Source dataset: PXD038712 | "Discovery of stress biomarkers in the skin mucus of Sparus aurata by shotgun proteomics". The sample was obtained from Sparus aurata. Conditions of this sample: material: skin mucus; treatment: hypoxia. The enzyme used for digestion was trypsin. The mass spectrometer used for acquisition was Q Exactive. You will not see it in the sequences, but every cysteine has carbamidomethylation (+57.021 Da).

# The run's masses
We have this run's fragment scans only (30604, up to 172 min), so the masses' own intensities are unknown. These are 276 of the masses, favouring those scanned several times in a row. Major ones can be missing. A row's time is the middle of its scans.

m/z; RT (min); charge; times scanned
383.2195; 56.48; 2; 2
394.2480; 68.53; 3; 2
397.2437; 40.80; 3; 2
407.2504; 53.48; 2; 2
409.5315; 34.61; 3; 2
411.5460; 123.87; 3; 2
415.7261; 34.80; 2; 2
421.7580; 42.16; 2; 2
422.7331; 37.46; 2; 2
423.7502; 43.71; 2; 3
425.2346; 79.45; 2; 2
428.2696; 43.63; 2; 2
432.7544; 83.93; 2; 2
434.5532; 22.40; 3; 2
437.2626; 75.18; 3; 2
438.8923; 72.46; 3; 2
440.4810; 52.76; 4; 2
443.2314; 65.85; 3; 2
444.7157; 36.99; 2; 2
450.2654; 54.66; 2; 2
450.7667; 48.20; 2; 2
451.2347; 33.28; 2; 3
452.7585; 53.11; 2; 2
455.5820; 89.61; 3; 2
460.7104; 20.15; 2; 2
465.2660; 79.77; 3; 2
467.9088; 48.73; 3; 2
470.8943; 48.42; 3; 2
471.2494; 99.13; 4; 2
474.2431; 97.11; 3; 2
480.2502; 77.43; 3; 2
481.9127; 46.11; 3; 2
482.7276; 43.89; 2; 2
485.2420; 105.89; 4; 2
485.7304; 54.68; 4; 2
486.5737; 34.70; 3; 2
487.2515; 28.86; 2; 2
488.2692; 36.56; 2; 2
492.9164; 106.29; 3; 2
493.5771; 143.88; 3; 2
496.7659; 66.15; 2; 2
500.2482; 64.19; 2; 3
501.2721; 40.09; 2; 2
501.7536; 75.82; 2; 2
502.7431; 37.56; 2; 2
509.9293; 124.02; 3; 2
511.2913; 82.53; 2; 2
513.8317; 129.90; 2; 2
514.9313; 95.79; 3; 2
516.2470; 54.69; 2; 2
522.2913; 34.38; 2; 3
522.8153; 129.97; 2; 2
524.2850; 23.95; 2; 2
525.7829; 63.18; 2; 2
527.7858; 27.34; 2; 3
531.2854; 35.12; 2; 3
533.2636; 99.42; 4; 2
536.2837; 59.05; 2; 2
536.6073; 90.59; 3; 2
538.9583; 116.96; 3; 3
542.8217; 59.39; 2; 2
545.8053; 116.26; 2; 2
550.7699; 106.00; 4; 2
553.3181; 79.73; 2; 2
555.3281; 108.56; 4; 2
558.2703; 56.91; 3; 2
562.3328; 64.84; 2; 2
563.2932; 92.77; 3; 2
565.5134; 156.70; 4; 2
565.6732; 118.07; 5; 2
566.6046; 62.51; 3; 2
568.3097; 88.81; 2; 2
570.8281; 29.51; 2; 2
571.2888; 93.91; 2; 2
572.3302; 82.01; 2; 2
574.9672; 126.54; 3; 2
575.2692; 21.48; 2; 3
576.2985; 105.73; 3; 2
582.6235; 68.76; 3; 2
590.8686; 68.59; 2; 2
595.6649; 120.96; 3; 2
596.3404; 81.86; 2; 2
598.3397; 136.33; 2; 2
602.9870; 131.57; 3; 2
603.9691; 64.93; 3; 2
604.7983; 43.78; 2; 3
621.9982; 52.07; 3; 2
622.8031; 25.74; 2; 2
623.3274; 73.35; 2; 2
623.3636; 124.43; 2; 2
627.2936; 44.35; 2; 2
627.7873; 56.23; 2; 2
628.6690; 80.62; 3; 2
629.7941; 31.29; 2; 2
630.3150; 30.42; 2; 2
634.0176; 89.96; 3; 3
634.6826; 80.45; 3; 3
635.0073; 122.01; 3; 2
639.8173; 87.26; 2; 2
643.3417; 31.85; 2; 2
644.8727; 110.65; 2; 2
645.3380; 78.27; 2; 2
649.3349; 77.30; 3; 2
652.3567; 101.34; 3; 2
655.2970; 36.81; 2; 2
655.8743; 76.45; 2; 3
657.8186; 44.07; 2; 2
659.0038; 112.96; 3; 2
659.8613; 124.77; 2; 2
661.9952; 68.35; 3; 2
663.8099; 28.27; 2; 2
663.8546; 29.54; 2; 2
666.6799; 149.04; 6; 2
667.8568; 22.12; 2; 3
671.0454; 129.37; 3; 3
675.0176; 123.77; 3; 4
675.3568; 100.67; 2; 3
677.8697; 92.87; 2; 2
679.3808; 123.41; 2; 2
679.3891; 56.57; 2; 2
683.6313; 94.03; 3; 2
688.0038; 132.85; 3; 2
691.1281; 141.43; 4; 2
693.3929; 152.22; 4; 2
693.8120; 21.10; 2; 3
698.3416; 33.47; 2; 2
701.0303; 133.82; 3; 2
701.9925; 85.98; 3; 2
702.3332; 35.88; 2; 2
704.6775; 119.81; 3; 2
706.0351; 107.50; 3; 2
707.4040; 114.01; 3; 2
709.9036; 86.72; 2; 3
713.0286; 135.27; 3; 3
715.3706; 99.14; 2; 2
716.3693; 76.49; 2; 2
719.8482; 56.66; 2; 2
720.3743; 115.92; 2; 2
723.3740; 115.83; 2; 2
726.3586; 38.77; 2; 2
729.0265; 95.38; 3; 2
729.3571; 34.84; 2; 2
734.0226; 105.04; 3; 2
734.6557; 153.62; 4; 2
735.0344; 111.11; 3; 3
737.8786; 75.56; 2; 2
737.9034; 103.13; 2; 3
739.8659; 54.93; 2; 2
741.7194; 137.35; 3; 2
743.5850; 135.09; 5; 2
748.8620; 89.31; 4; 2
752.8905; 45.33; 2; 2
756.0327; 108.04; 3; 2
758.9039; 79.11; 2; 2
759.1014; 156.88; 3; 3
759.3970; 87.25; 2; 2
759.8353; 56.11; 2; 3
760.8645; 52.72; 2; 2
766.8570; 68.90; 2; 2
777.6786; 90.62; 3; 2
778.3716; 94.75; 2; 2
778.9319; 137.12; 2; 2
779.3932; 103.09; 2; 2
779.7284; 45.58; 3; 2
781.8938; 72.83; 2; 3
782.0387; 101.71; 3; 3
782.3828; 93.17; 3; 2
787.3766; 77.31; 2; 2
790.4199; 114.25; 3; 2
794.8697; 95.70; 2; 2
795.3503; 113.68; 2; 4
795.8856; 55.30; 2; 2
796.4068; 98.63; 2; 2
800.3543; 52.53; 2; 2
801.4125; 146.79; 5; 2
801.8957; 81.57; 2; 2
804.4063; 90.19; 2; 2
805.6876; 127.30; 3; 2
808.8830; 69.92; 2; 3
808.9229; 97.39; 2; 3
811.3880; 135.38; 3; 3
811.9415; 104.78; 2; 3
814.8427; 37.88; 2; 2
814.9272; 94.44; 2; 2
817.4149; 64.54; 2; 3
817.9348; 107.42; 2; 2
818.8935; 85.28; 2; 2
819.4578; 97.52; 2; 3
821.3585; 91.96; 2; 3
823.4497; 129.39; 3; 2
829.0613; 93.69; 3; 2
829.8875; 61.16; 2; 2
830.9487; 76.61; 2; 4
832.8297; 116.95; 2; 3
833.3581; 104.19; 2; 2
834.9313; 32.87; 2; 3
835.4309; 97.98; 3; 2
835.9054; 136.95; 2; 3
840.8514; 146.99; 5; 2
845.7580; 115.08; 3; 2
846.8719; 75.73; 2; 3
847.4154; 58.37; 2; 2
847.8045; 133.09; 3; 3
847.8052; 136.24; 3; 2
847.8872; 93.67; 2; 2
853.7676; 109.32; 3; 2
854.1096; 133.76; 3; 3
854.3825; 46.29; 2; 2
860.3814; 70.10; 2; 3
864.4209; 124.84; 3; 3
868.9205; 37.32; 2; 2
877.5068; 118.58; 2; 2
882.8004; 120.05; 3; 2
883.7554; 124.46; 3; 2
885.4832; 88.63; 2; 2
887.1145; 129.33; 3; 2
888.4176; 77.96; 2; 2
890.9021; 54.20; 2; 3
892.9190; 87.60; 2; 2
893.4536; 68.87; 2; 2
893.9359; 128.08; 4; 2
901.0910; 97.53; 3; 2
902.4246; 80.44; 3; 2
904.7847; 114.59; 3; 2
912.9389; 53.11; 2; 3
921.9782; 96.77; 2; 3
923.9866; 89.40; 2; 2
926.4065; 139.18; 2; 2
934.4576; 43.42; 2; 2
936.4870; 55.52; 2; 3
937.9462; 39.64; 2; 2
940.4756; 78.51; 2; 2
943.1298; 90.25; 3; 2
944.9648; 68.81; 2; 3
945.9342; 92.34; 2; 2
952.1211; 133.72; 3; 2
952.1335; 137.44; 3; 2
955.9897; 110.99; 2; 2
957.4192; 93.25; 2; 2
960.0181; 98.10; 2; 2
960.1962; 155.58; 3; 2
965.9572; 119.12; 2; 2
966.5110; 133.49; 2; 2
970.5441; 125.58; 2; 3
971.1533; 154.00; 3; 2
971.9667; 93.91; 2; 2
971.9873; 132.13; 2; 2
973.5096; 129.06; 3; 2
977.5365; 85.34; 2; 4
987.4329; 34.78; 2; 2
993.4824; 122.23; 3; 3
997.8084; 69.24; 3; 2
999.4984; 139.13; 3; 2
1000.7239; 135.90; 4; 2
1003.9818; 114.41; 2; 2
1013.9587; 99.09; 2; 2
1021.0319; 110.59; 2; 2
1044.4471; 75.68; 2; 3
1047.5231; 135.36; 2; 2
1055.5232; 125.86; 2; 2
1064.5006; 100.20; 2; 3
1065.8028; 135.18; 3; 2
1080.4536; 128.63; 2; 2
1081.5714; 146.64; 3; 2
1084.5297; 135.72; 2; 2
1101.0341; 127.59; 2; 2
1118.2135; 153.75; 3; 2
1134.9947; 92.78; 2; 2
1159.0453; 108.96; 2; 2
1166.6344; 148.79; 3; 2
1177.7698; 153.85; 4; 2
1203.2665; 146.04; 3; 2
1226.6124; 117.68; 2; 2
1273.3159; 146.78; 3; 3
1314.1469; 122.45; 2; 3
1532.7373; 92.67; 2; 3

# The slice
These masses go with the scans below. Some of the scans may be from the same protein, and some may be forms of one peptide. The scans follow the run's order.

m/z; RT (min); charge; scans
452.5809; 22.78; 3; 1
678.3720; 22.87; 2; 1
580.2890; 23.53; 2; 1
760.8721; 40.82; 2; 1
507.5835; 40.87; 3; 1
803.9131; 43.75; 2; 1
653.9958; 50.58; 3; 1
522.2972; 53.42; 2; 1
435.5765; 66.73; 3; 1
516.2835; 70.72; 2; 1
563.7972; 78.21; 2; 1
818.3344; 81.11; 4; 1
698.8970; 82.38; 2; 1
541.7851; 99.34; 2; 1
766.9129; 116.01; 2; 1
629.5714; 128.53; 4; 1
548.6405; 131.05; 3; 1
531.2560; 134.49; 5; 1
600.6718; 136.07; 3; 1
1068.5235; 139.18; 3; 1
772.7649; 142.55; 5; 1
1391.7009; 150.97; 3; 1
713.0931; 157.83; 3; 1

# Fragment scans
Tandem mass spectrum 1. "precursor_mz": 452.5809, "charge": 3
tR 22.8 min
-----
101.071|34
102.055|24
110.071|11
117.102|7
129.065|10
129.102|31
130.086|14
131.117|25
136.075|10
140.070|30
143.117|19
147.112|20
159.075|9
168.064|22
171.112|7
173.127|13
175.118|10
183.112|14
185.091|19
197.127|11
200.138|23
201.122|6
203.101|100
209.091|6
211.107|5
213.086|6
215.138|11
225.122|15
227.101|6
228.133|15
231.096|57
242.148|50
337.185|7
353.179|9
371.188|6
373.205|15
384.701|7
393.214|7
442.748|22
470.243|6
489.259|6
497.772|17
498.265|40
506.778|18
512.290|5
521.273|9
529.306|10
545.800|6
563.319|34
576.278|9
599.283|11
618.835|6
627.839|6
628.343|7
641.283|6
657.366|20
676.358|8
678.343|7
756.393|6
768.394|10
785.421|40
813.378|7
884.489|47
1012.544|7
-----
Peptide call: TELQVQQRPEK
Probability: 99%
From: Tripartite motif containing 35-28 (trim35-28, A0A671WH86)
Peaks accounted for:
101.071: immonium Q
102.055: immonium E
129.102: y1-H2O
130.086: y1-NH3
147.112: y1
200.138: internal-QV-CO
203.101: a2
209.091: internal-PE-H2O
213.086: b2-H2O
227.101: internal-PE
228.133: internal-QV
231.096: b2
242.148: internal-LQ
353.179: internal-ELQ-H2O
371.188: internal-ELQ
373.205: y3
384.701: y6-NH3++
393.214: y6++
442.748: y7++
497.772: y8-H2O++
498.265: y8-NH3++
506.778: y8++
512.290: internal-VQQR
529.306: y4
563.319: y9++
618.835: y10-H2O++
627.839: y10++
628.343: y10++ M+1
657.366: y5
768.394: y6-NH3
785.421: y6
884.489: y7
1012.544: y8

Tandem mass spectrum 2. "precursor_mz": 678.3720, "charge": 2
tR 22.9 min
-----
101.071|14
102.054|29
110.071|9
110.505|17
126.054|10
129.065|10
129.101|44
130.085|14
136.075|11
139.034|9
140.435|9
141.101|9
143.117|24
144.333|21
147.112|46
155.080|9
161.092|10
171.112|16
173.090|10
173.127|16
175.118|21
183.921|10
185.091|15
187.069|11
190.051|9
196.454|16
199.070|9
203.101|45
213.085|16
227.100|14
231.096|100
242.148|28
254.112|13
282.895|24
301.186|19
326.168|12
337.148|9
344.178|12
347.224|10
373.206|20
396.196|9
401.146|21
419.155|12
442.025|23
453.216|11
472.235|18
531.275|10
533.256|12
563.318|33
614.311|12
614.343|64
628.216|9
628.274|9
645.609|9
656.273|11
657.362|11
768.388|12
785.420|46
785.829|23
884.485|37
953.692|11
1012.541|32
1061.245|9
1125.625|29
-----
Same neutral mass as scan 1, at another charge and at about the same time. Recurring here: scan 1's b2, y1, y3, y5, y6, y7, y8 and y9++.
Peptide call: TELQVQQRPEK
Probability: 90%
From: Tripartite motif containing 35-28 (trim35-28, A0A671WH86)
Peaks accounted for:
101.071: immonium Q
102.054: immonium E
129.101: y1-H2O
130.085: y1-NH3
147.112: y1
203.101: a2
213.085: b2-H2O
231.096: b2
326.168: b3-H2O
344.178: b3
373.206: y3
472.235: b4
563.318: y9++
657.362: y5
768.388: y6-NH3
785.420: y6
884.485: y7
1012.541: y8
1125.625: y9

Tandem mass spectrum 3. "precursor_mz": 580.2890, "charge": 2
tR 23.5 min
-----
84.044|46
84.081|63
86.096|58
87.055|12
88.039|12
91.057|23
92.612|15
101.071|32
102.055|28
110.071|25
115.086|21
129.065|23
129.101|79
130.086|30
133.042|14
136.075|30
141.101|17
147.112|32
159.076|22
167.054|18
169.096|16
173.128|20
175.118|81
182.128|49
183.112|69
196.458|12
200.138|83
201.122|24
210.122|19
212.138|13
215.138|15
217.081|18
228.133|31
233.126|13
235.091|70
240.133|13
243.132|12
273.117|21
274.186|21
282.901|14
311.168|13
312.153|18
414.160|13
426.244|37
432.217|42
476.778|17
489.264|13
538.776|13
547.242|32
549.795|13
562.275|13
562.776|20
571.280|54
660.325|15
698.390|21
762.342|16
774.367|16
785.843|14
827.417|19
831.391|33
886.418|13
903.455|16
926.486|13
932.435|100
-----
Peptide call: QVTGNLDQER
Probability: 99%
From: GRB10 interacting GYF protein 1 (GIGYF1, A0A671UWX5)
Peaks accounted for:
84.044: immonium E-H2O
86.096: immonium L/I
87.055: immonium N
88.039: immonium D
101.071: a1
102.055: immonium E
175.118: y1
200.138: a2
210.122: b2-H2O
228.133: b2
273.117: internal-TGN
311.168: b3-H2O
312.153: b3-NH3
432.217: y3
547.242: y4
571.280: parent-H2O++
660.325: y5
774.367: y6
831.391: y7
932.435: y8

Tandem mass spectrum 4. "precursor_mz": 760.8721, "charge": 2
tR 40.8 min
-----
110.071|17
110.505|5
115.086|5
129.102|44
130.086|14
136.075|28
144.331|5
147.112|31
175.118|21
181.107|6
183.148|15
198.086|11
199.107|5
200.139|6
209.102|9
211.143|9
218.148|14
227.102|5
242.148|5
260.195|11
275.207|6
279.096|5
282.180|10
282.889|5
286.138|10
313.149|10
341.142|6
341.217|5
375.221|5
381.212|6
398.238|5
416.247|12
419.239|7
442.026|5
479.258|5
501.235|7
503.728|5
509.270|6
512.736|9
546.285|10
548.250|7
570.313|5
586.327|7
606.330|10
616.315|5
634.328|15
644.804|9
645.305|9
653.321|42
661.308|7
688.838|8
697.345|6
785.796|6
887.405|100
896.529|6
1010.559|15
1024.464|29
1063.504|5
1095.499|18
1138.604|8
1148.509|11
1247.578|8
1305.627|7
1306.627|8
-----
Peptide call: GSAPIAHPEDELER
Probability: 99%
From: LIM domain containing preferred translocation partner in lipoma (LPP, A0A671UR65)
Peaks accounted for:
110.071: immonium H
175.118: y1
181.107: internal-AH-CO
183.148: internal-PI-CO
198.086: b3-H2O
199.107: internal-PE-CO
209.102: internal-AH
211.143: internal-PI
227.102: internal-PE
282.180: internal-API
313.149: b4
419.239: internal-PIAH
479.258: b6-H2O
503.728: y8-H2O++
512.736: y8++
546.285: y4
548.250: y9++
606.330: a7
616.315: b7-H2O
634.328: b7
644.804: y11-NH3++
645.305: y11-NH3++ M+1
653.321: y11++
661.308: y5
688.838: y12++
887.405: y7
1024.464: y8
1095.499: y9
1305.627: y11
1306.627: y11 M+1

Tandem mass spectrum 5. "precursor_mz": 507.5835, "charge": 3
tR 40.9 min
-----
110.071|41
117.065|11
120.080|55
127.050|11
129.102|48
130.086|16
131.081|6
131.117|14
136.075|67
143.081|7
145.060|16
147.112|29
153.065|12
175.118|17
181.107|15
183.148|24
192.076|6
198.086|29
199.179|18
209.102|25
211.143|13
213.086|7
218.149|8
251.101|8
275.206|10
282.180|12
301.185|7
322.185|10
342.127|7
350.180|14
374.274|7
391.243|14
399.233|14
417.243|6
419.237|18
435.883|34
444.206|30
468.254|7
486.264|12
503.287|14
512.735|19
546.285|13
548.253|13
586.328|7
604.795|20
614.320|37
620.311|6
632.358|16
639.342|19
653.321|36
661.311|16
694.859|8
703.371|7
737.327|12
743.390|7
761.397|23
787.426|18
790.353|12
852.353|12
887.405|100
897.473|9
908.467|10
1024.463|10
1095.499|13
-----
The same neutral mass as scan 4, in a different charge state and at about the same time. Shared peaks include that scan's y4, y5, y7, y8, y8++, y9, y9++ and y11++.
Peptide call: GSAPIAHPEDELER
Probability: 99%
From: LIM domain containing preferred translocation partner in lipoma (LPP, A0A671UR65)
Peaks accounted for:
110.071: immonium H
117.065: a2
127.050: b2-H2O
145.060: b2
175.118: y1
198.086: b3-H2O
282.180: internal-API
322.185: internal-IAH
342.127: internal-PED
399.233: y3-H2O
417.243: y3
419.237: internal-PIAH
435.883: y11+++
444.206: y7++
512.735: y8++
546.285: y4
548.253: y9++
604.795: y10++
653.321: y11++
661.311: y5
790.353: y6
887.405: y7
1024.463: y8
1095.499: y9
Further peaks fit a co-eluting peptide: RLESQFEEEVKK (3+, m/z 507.93): y1 147.112, y2 275.206, y3 374.274, b4 486.264, b5 614.320, y5 632.358, y6 761.397, y7 908.467

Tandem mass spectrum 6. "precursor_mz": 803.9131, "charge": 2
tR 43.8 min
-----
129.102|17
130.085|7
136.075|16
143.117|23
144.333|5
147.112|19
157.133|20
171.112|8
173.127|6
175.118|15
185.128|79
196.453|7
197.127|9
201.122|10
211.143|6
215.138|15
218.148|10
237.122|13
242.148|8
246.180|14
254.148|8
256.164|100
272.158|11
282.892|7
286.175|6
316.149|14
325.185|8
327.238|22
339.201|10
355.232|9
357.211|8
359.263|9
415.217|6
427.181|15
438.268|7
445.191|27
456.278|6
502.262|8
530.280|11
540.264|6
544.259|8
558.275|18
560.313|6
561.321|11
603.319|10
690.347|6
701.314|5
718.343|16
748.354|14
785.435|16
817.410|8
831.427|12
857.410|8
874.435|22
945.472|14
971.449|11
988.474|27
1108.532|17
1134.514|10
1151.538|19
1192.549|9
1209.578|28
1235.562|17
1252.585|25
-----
Peptide call: LAAVTYNGVDNNR[+0.9840]AK
Probability: 45%
Next best: LAAVTYNGVDNN[+0.9840]RAK 35%; LAAVTYNGVDN[+0.9840]NRAK 10%
Too few site-determining ions to place the modification firmly.
From: Septin (SEPTIN7, A0A671WQN1)
Peaks accounted for under the best match:
129.102: y1-H2O
130.085: y1-NH3
136.075: immonium Y
143.117: internal-AV-CO
147.112: y1
157.133: a2
171.112: internal-AV
185.128: b2
201.122: y2-NH3
218.148: y2
242.148: internal-AAV
254.148: internal-AVT-H2O
256.164: b3
272.158: internal-AVT
327.238: a4
355.232: b4
438.268: b5-H2O
456.278: b5
603.319: y5
701.314: y6-NH3
718.343: y6
817.410: y7
857.410: y8-NH3
874.435: y8
971.449: y9-NH3
988.474: y9
1134.514: y10-NH3
1151.538: y10
1235.562: y11-NH3
1252.585: y11

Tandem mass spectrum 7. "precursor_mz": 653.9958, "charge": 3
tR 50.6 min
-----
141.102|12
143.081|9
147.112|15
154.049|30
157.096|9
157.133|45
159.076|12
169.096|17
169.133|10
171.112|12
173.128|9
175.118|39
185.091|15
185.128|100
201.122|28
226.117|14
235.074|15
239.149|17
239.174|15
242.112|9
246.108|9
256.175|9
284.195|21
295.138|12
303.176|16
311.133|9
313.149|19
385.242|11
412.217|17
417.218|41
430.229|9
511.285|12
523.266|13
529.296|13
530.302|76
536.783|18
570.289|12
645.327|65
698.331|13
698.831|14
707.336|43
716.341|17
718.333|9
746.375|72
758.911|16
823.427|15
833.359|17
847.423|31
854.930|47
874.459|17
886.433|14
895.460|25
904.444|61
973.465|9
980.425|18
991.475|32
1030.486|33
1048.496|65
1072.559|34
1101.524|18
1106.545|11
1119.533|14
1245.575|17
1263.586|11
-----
Peptide call: LAVTGSPAGSAGSGTTDLNQR
Probability: 99%
From: Glutaredoxin 3 (GLRX3, A0A671W679)
Peaks accounted for:
141.102: internal-PA-CO
157.096: internal-SP-CO
157.133: a2
159.076: internal-TG
169.096: internal-PA
171.112: internal-AV
173.128: internal-VT-CO
175.118: y1
185.091: internal-SP
185.128: b2
201.122: internal-VT
226.117: internal-PAG
242.112: internal-GSP
246.108: internal-TGS
284.195: b3
303.176: y2
313.149: internal-GSPA
385.242: b4
417.218: y3
511.285: b6-H2O
529.296: b6
530.302: y4
645.327: y5
707.336: y15-H2O++
716.341: y15++
746.375: y6
823.427: b10-H2O
847.423: y7
886.433: y8-H2O
904.444: y8
973.465: y9-H2O
991.475: y9
1030.486: y10-H2O
1048.496: y10
1101.524: y11-H2O
1119.533: y11
1245.575: y13-H2O
1263.586: y13

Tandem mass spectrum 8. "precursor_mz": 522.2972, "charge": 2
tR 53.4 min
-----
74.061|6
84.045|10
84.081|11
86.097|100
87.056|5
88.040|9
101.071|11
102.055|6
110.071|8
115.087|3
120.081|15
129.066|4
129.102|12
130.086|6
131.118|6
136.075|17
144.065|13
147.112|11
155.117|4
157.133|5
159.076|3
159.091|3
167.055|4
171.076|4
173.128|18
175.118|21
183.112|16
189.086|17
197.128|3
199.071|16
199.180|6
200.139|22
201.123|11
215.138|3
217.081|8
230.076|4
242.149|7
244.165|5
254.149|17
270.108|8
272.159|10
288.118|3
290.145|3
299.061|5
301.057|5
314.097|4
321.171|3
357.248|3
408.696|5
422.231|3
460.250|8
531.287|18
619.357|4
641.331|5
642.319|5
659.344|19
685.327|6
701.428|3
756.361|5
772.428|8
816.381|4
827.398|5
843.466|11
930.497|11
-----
Peptide call: ISALQAAVDR
Probability: 99%
From: Conserved oligomeric Golgi complex subunit 5 (COG5, A0A671VF63)
Peaks accounted for:
84.045: immonium Q-NH3
86.097: immonium L/I
88.040: immonium D
101.071: immonium Q
159.076: internal-SA
173.128: a2
175.118: y1
183.112: b2-H2O
201.123: b2
242.149: internal-LQ
244.165: a3
254.149: b3-H2O
272.159: b3
290.145: y2
321.171: y6-H2O++
422.231: y8++
460.250: y4
531.287: y5
641.331: y6-H2O
642.319: y6-NH3
659.344: y6
772.428: y7
843.466: y8
930.497: y9

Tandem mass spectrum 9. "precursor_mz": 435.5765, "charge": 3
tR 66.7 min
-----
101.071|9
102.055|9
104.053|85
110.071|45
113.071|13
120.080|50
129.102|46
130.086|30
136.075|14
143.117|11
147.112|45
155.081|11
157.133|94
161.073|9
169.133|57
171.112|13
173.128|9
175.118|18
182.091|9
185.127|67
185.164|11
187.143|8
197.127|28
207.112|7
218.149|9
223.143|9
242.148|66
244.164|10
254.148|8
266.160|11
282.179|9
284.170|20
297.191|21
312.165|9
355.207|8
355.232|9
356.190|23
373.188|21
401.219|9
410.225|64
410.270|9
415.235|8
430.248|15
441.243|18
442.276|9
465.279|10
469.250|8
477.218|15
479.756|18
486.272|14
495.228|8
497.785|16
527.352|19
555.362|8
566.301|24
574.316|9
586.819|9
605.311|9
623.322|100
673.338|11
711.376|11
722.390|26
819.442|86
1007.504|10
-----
Peptide call: IALGMPVGPNAHK
Probability: 99%
From: Splicing factor 3b, subunit 2 (SF3B2, A0A671VAC5)
Peaks accounted for:
104.053: immonium M
110.071: immonium H
129.102: y1-H2O
130.086: y1-NH3
143.117: internal-LG-CO
147.112: y1
155.081: internal-GP
157.133: a2
169.133: internal-PV-CO
171.112: internal-LG
185.127: b2
197.127: internal-PV
242.148: internal-ALG
254.148: internal-PVG
266.160: y2-H2O
284.170: y2
312.165: y6++
355.207: y3
355.232: b4
373.188: internal-ALGM
410.225: y8++
469.250: y4
486.272: b5
566.301: y5
623.322: y6
722.390: y7
819.442: y8
1007.504: y10

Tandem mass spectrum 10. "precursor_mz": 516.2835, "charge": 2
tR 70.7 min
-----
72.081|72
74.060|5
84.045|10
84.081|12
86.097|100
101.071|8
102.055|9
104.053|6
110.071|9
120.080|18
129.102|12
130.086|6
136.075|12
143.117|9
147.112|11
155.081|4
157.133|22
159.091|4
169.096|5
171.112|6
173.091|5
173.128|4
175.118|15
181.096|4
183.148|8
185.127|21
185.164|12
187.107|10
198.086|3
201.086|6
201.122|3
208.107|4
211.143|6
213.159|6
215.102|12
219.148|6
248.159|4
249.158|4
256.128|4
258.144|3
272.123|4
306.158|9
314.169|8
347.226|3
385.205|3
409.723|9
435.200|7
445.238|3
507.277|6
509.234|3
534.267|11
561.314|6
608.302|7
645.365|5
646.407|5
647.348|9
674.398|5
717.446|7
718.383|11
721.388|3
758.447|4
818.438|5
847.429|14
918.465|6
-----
Peptide call: LAEALVEMR
Probability: 99%
From: Lamin A (LMNA, A0A671W445)
Peaks accounted for:
72.081: immonium V
84.045: immonium E-H2O
86.097: immonium L/I
102.055: immonium E
104.053: immonium M
157.133: a2
173.091: internal-AE-CO
175.118: y1
185.127: b2
185.164: internal-LV-CO
201.086: internal-AE
213.159: internal-LV
272.123: internal-AEA
306.158: y2
314.169: b3
385.205: b4
435.200: y3
507.277: parent-H2O++
534.267: y4
647.348: y5
718.383: y6
847.429: y7
918.465: y8

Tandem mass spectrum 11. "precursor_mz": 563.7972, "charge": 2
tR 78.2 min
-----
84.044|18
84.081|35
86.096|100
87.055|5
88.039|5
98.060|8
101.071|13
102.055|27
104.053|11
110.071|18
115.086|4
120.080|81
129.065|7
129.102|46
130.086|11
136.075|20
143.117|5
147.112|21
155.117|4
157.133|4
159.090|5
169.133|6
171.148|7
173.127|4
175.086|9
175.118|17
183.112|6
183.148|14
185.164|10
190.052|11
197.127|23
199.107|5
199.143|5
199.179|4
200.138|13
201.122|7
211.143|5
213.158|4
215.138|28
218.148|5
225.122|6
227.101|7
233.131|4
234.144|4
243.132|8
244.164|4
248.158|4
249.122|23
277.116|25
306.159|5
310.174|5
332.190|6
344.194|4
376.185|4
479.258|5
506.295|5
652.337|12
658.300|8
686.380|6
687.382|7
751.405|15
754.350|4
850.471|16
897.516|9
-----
Peptide call: FEVVNSYIR
Probability: 99%
From: Protein FAM111A-like (LOC115589220, A0A671UJ99)
Peaks accounted for:
84.044: immonium E-H2O
86.096: immonium L/I
87.055: immonium N
102.055: immonium E
120.080: immonium F
136.075: immonium Y
175.118: y1
249.122: a2
277.116: b2
376.185: b3
652.337: y5
751.405: y6
850.471: y7

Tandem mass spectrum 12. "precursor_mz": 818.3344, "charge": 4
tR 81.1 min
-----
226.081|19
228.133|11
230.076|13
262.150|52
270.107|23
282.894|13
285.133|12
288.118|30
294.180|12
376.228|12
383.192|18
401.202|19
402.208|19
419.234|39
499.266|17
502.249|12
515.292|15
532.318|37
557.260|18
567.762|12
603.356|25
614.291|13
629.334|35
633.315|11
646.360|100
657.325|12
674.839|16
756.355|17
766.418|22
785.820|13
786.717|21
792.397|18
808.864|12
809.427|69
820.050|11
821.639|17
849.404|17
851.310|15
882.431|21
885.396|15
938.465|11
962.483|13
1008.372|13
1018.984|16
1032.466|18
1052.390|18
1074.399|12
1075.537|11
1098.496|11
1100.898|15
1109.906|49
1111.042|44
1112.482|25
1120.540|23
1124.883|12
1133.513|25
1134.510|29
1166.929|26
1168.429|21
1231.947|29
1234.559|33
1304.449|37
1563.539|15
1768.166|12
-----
Peptide call: TLFHDDDDDDDMGAHSTSGADNEYNLR[+0.9840]SR
Probability: 40%
From: Lamin A (LMNA, A0A671W445), if the peptide is right
Peaks accounted for:
228.133: internal-NL
230.076: internal-DN
262.150: y2
285.133: internal-FH
402.208: y3-NH3
419.234: y3
499.266: b4
515.292: y4-NH3
532.318: y4
614.291: b5
629.334: y5-NH3
646.360: y5
792.397: y6-NH3
809.427: y6
938.465: y7
1052.390: b20++
1074.399: b9
1100.898: b21-H2O++
1109.906: b21++
1166.929: b22++
1304.449: b11
1563.539: b14

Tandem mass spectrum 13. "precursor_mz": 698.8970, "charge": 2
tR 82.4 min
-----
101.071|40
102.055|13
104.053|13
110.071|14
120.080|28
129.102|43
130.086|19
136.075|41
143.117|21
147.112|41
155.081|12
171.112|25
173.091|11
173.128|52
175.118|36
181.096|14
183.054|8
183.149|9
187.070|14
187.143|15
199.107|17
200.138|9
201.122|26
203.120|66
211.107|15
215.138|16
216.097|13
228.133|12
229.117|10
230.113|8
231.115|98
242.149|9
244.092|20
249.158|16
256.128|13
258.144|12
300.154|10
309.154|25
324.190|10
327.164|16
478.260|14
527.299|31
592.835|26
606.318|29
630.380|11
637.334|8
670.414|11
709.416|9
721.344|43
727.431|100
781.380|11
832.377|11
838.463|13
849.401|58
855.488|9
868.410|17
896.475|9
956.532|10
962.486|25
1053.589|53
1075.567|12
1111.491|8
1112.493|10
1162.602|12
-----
Peptide call: MVIPTQPPLTATK
Probability: 99%
From: LIM domain containing preferred translocation partner in lipoma (LPP, A0A671UR65)
Peaks accounted for:
101.071: immonium Q
104.053: immonium M
129.102: y1-H2O
130.086: y1-NH3
147.112: y1
203.120: a2
231.115: b2
309.154: internal-PTQ-H2O
327.164: internal-PTQ
527.299: y10++
630.380: y6
709.416: y7-H2O
727.431: y7
838.463: y8-NH3
855.488: y8
956.532: y9
1053.589: y10

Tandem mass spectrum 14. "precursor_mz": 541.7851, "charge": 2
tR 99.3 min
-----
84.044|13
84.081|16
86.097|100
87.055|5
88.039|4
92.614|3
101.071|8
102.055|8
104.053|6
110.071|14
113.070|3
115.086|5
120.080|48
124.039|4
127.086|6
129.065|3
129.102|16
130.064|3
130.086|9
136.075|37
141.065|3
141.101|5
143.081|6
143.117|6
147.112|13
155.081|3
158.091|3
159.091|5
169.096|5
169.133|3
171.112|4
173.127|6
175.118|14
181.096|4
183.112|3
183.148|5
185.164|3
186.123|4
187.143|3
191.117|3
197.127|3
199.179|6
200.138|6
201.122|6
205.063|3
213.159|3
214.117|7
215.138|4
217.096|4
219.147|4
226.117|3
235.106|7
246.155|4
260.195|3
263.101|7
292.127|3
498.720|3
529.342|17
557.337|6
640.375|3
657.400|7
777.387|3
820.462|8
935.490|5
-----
Peptide call: FDYQGLLAR
Probability: 99%
From: Ubiquitin-conjugating enzyme E2 Z (UBE2Z, A0A671U1F4)
Peaks accounted for:
84.044: immonium Q-NH3
86.097: immonium L/I
88.039: immonium D
101.071: immonium Q
120.080: immonium F
136.075: immonium Y
143.117: internal-GL-CO
158.091: y1-NH3
171.112: internal-GL
175.118: y1
235.106: a2
246.155: y2
263.101: b2
292.127: internal-YQ
529.342: y5
640.375: y6-NH3
657.400: y6
820.462: y7
935.490: y8

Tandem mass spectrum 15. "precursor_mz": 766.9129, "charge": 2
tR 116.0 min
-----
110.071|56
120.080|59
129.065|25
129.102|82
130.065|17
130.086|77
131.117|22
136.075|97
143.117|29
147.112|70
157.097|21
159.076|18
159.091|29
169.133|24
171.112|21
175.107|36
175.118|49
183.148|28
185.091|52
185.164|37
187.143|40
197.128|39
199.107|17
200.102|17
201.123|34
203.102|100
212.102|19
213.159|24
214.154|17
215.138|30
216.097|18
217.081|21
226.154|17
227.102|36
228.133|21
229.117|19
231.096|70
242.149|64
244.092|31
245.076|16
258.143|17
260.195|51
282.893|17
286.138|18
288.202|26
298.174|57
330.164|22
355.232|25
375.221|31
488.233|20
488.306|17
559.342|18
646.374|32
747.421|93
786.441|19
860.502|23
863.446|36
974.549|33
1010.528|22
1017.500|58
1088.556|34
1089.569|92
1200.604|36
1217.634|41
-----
Peptide call: TTIQDNITSALDIK
Probability: 99%
From: Conserved oligomeric Golgi complex subunit 5 (COG5, A0A671VF63)
Peaks accounted for:
129.102: y1-H2O
130.086: y1-NH3
147.112: y1
175.107: a2
185.091: b2-H2O
203.102: b2
260.195: y2
298.174: b3-H2O
375.221: y3
488.306: y4
559.342: y5
646.374: y6
747.421: y7
860.502: y8
974.549: y9
1089.569: y10
1200.604: y11-NH3
1217.634: y11

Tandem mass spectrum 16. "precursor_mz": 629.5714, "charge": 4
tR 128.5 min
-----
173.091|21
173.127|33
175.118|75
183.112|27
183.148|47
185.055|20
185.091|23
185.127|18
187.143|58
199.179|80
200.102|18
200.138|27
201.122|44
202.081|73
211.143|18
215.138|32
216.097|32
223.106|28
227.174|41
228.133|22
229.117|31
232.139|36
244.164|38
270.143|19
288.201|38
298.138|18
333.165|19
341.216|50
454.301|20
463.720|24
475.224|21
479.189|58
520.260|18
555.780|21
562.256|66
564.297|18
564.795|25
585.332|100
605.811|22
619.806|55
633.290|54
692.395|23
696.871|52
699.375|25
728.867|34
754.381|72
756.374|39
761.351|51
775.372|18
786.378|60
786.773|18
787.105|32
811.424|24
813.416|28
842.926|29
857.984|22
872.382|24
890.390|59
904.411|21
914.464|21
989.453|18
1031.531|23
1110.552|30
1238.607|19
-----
Peptide call: LLNLLSQAQTASGPMVEQASQDGR selected as M+1
Probability: 90%
From: Apolipoprotein A-II (apoa2, A0A671WM58)
Peaks accounted for:
175.118: y1
199.179: a2
216.097: internal-ASG
227.174: b2
232.139: y2
341.216: b3
454.301: b4
475.224: y4
562.256: y5
633.290: y6
761.351: y7
872.382: y8-H2O
890.390: y8
989.453: y9

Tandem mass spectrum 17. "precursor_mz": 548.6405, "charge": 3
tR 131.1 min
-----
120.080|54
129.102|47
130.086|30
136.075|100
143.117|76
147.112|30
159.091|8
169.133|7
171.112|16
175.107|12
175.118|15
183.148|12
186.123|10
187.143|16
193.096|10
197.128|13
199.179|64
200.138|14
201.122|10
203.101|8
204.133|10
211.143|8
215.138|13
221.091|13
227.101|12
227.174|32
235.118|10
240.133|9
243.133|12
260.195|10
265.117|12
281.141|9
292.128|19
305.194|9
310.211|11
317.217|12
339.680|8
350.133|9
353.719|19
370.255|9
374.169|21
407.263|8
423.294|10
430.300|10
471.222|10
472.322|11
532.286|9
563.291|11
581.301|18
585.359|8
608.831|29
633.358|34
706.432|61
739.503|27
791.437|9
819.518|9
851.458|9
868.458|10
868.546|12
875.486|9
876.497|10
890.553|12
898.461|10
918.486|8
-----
Peptide call: GIEKPPFELPEFIK
Probability: 99%
From: Splicing factor 3b, subunit 2 (SF3B2, A0A671VAC5)
Peaks accounted for:
120.080: immonium F
129.102: y1-H2O
130.086: y1-NH3
143.117: a2
147.112: y1
171.112: b2
204.133: y3++
260.195: y2
374.169: internal-PFE
407.263: y3
471.222: internal-PPFE
608.831: y10++
633.358: y5
875.486: y7
876.497: y7 M+1
898.461: b8

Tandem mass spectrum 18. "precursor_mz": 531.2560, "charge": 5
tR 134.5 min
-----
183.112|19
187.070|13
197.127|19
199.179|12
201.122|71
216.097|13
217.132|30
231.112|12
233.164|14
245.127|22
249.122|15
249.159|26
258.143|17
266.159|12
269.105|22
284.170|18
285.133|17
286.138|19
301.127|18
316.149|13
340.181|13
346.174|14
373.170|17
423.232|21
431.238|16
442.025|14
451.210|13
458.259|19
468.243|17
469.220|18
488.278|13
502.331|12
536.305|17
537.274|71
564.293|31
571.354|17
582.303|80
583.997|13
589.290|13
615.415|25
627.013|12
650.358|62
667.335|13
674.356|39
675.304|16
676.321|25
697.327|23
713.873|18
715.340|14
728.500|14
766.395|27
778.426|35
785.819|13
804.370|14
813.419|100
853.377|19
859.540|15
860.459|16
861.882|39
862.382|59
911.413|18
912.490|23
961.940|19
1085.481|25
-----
Peptide call: SLDGIPFTVDASNHIHCIEDFHK
Probability: 99%
From: LIM domain containing preferred translocation partner in lipoma (LPP, A0A671UR65)
Peaks accounted for:
183.112: b2-H2O
201.122: b2
266.159: y2-H2O
284.170: y2
286.138: internal-LDG
316.149: b3
346.174: internal-PFT
373.170: b4
431.238: y3
468.243: b5-H2O
675.304: y5
804.370: y13++
861.882: y14++
862.382: y14++ M+1
911.413: y15++
961.940: y16++
1085.481: y8

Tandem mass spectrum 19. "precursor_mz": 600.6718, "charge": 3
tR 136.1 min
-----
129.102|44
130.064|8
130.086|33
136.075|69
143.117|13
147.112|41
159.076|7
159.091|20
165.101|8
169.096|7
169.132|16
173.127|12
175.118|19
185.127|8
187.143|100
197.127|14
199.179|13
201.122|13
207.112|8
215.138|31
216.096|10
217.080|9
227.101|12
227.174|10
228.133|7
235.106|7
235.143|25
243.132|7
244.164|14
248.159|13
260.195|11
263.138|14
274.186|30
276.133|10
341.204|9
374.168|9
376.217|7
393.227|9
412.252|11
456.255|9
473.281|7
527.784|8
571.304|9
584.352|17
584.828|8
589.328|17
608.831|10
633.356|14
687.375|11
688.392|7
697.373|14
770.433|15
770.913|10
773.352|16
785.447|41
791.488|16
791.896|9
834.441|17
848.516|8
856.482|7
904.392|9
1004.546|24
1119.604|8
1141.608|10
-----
Against scan 17, this peptide measures about 156.09 Da heavier. Recurring here: that scan's y1, y2, y5 and y10++.
Peptide call: RGIEKPPFELPEFIK
Probability: 99%
From: Splicing factor 3b, subunit 2 (SF3B2, A0A671VAC5)
Peaks accounted for:
129.102: y1-H2O
130.086: y1-NH3
147.112: y1
260.195: y2
341.204: b6++
374.168: internal-PFE
456.255: b4
527.784: b9++
584.352: b5
608.831: y10++
633.356: y5
697.373: b12++
770.913: b13++
1004.546: y8-H2O
1119.604: y9

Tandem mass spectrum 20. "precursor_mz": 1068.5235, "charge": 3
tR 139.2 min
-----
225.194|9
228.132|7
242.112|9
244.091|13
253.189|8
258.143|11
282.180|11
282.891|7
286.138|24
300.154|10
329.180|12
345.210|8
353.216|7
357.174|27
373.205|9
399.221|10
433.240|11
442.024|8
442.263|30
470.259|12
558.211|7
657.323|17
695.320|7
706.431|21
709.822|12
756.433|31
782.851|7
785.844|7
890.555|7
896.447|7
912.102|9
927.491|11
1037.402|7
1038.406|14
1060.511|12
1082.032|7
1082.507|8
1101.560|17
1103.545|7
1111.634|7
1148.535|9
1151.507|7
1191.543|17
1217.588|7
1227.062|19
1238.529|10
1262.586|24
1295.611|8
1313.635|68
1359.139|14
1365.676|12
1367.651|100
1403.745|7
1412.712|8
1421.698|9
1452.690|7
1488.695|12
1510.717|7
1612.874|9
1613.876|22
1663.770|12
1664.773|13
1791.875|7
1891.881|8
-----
Peptide call: LADGLPLAASMQEDEQLGRDLQQYQSQAK
Probability: 90%
From: SEC22 homolog B, vesicle trafficking protein b (SEC22B, A0A671X4S9)
Peaks accounted for:
244.091: internal-ADG
282.180: internal-PLA
286.138: internal-DGL
300.154: b3
329.180: y3-NH3
353.216: internal-PLAA
357.174: b4
433.240: y4
442.263: a5
470.259: b5
896.447: y15++
1082.507: y18++
1103.545: b21-H2O++
1191.543: y20++
1227.062: y21++
1262.586: y22++
1359.139: y24-NH3++
1367.651: y24++
1421.698: y12
1452.690: y26++
1791.875: y15
Further peaks fit a co-eluting peptide: TTGIVM[+15.9949]DSGDGVTHTVPIYEGYALPHAILR (3+, m/z 1067.21): b4 373.205, y6 706.431, y8 890.555, y14 1612.874

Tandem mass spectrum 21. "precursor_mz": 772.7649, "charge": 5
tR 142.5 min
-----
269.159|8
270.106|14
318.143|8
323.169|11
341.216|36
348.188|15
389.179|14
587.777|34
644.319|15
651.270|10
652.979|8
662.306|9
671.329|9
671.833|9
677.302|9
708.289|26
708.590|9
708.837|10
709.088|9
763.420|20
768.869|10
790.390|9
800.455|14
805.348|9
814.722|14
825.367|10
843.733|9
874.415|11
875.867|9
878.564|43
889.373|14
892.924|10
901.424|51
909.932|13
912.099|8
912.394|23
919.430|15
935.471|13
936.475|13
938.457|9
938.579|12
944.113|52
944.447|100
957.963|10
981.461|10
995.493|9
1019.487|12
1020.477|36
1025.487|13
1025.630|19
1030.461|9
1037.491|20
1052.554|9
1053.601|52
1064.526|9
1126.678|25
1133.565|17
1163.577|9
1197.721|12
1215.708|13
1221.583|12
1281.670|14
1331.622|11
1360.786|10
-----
Peptide call: GPDFAYGPPQPGFSPMSHGGYQEQHHPGVPQSLISR
Probability: 90%
From: LIM domain containing preferred translocation partner in lipoma (LPP, A0A671UR65)
Peaks accounted for:
270.106: b3
318.143: internal-YGP
323.169: internal-PPQ
389.179: internal-AYGP
651.270: b6
708.289: b7
800.455: y7
805.348: b8
814.722: y22+++
843.733: y23+++
938.457: y16++
944.113: y26+++
944.447: y26+++ M+1
957.963: y17-H2O++
995.493: y18++
1030.461: b10
1053.601: y10
1221.583: y22++

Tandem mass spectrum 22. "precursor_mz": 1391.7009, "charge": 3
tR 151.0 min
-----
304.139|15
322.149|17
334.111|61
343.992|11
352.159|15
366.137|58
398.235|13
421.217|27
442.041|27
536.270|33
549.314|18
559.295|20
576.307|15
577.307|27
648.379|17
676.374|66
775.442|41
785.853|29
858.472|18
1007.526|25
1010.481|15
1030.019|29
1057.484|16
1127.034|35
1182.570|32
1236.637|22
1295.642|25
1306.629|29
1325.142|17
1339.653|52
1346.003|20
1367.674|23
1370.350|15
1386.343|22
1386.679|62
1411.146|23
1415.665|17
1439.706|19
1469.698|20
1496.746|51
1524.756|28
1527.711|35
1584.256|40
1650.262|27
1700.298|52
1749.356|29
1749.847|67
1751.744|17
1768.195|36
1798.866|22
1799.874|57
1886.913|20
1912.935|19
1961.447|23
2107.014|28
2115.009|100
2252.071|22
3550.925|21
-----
Peptide call: AALPSHVVTMLDNFPTNLHPMSQFSAAITALNSESSFAR
Probability: 90%
From: Citrate synthase (CS, A0A0B4KJH3)
Peaks accounted for:
304.139: internal-PSH-H2O
322.149: internal-PSH
421.217: internal-PSHV
549.314: a6
559.295: b6-H2O
577.307: b6
648.379: a7
676.374: b7
775.442: b8
858.472: b9-H2O
1007.526: b10
1010.481: y9
1030.019: b19++
1182.570: y11
1295.642: y12
1306.629: y36+++
1325.142: b24++
1439.706: b27++
1469.698: y27++
1496.746: b14
1524.756: y15
1798.866: y33++
1799.874: y17
1886.913: y18
2115.009: y20
2252.071: y21

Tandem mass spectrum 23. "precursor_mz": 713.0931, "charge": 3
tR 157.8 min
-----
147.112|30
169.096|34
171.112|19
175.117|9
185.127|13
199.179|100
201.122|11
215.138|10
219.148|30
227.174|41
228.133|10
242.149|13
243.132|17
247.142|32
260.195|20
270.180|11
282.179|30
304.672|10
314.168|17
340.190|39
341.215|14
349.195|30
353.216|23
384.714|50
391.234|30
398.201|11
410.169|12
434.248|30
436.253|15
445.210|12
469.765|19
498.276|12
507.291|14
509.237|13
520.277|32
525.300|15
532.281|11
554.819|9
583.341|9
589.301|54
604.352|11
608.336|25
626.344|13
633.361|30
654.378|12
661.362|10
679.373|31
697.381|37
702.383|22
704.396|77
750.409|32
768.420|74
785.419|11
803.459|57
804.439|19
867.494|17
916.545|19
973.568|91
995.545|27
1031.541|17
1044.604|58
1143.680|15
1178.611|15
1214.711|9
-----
Peptide call: IIPAIATATAAVAGLVALEMIK
Probability: 99%
From: Ubiquitin-like modifier-activating enzyme 6 (UBA6, A0A671UDF8)
Peaks accounted for:
147.112: y1
199.179: a2
227.174: b2
228.133: internal-VAG
242.149: internal-AAV
260.195: y2
270.180: internal-GLV
282.179: internal-IPA
314.168: internal-ALE
341.215: internal-VAGL
353.216: internal-PAIA
391.234: y3
445.210: internal-ALEM
520.277: y4
525.300: internal-PAIATA
633.361: y5
704.396: y6
803.459: y7
916.545: y8
973.568: y9
1044.604: y10
1143.680: y11
1214.711: y12

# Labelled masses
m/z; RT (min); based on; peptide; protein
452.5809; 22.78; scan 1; TELQVQQRPEK; trim35-28
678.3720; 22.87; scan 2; TELQVQQRPEK; trim35-28
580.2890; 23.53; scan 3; QVTGNLDQER; GIGYF1
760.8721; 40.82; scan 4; GSAPIAHPEDELER; LPP
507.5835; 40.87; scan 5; GSAPIAHPEDELER; LPP
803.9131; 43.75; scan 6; LAAVTYNGVDNNR[+0.9840]AK (site uncertain); SEPTIN7
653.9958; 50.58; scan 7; LAVTGSPAGSAGSGTTDLNQR; GLRX3
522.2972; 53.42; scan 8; ISALQAAVDR; COG5
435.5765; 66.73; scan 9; IALGMPVGPNAHK; SF3B2
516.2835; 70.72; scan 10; LAEALVEMR; LMNA
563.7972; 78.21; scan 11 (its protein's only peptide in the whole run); FEVVNSYIR; Protein FAM111A-like (A0A671UJ99) (rests on one peptide)
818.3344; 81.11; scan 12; TLFHDDDDDDDMGAHSTSGADNEYNLR[+0.9840]SR (only a guess); LMNA, if the peptide is right
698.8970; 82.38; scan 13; MVIPTQPPLTATK; LPP
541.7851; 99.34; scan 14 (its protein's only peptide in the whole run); FDYQGLLAR; UBE2Z (rests on one peptide)
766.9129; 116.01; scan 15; TTIQDNITSALDIK; COG5
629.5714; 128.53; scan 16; LLNLLSQAQTASGPMVEQASQDGR selected as M+1; apoa2
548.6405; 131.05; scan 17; GIEKPPFELPEFIK; SF3B2
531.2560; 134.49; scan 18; SLDGIPFTVDASNHIHCIEDFHK; LPP
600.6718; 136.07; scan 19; RGIEKPPFELPEFIK; SF3B2
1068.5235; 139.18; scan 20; LADGLPLAASMQEDEQLGRDLQQYQSQAK; SEC22B
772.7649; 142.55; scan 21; GPDFAYGPPQPGFSPMSHGGYQEQHHPGVPQSLISR; LPP
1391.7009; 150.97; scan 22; AALPSHVVTMLDNFPTNLHPMSQFSAAITALNSESSFAR; Citrate synthase (A0A0B4KJH3)
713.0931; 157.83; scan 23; IIPAIATATAAVAGLVALEMIK; UBA6

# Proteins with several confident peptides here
- Scans 4, 5, 13, 18 and 21: 4 peptides of LIM domain containing preferred translocation partner in lipoma (LPP, A0A671UR65). These scans cover residues 157-169, 260-295, 335-348 and 461-483 of its 728 residues.
- Scans 8 and 15: 2 peptides of Conserved oligomeric Golgi complex subunit 5 (COG5, A0A671VF63). These scans cover residues 91-100 and 238-251 of its 815 residues.
- Scans 9, 17 and 19: 3 peptides of Splicing factor 3b, subunit 2 (SF3B2, A0A671VAC5). These scans cover residues 501-515 and 601-613 of its 883 residues.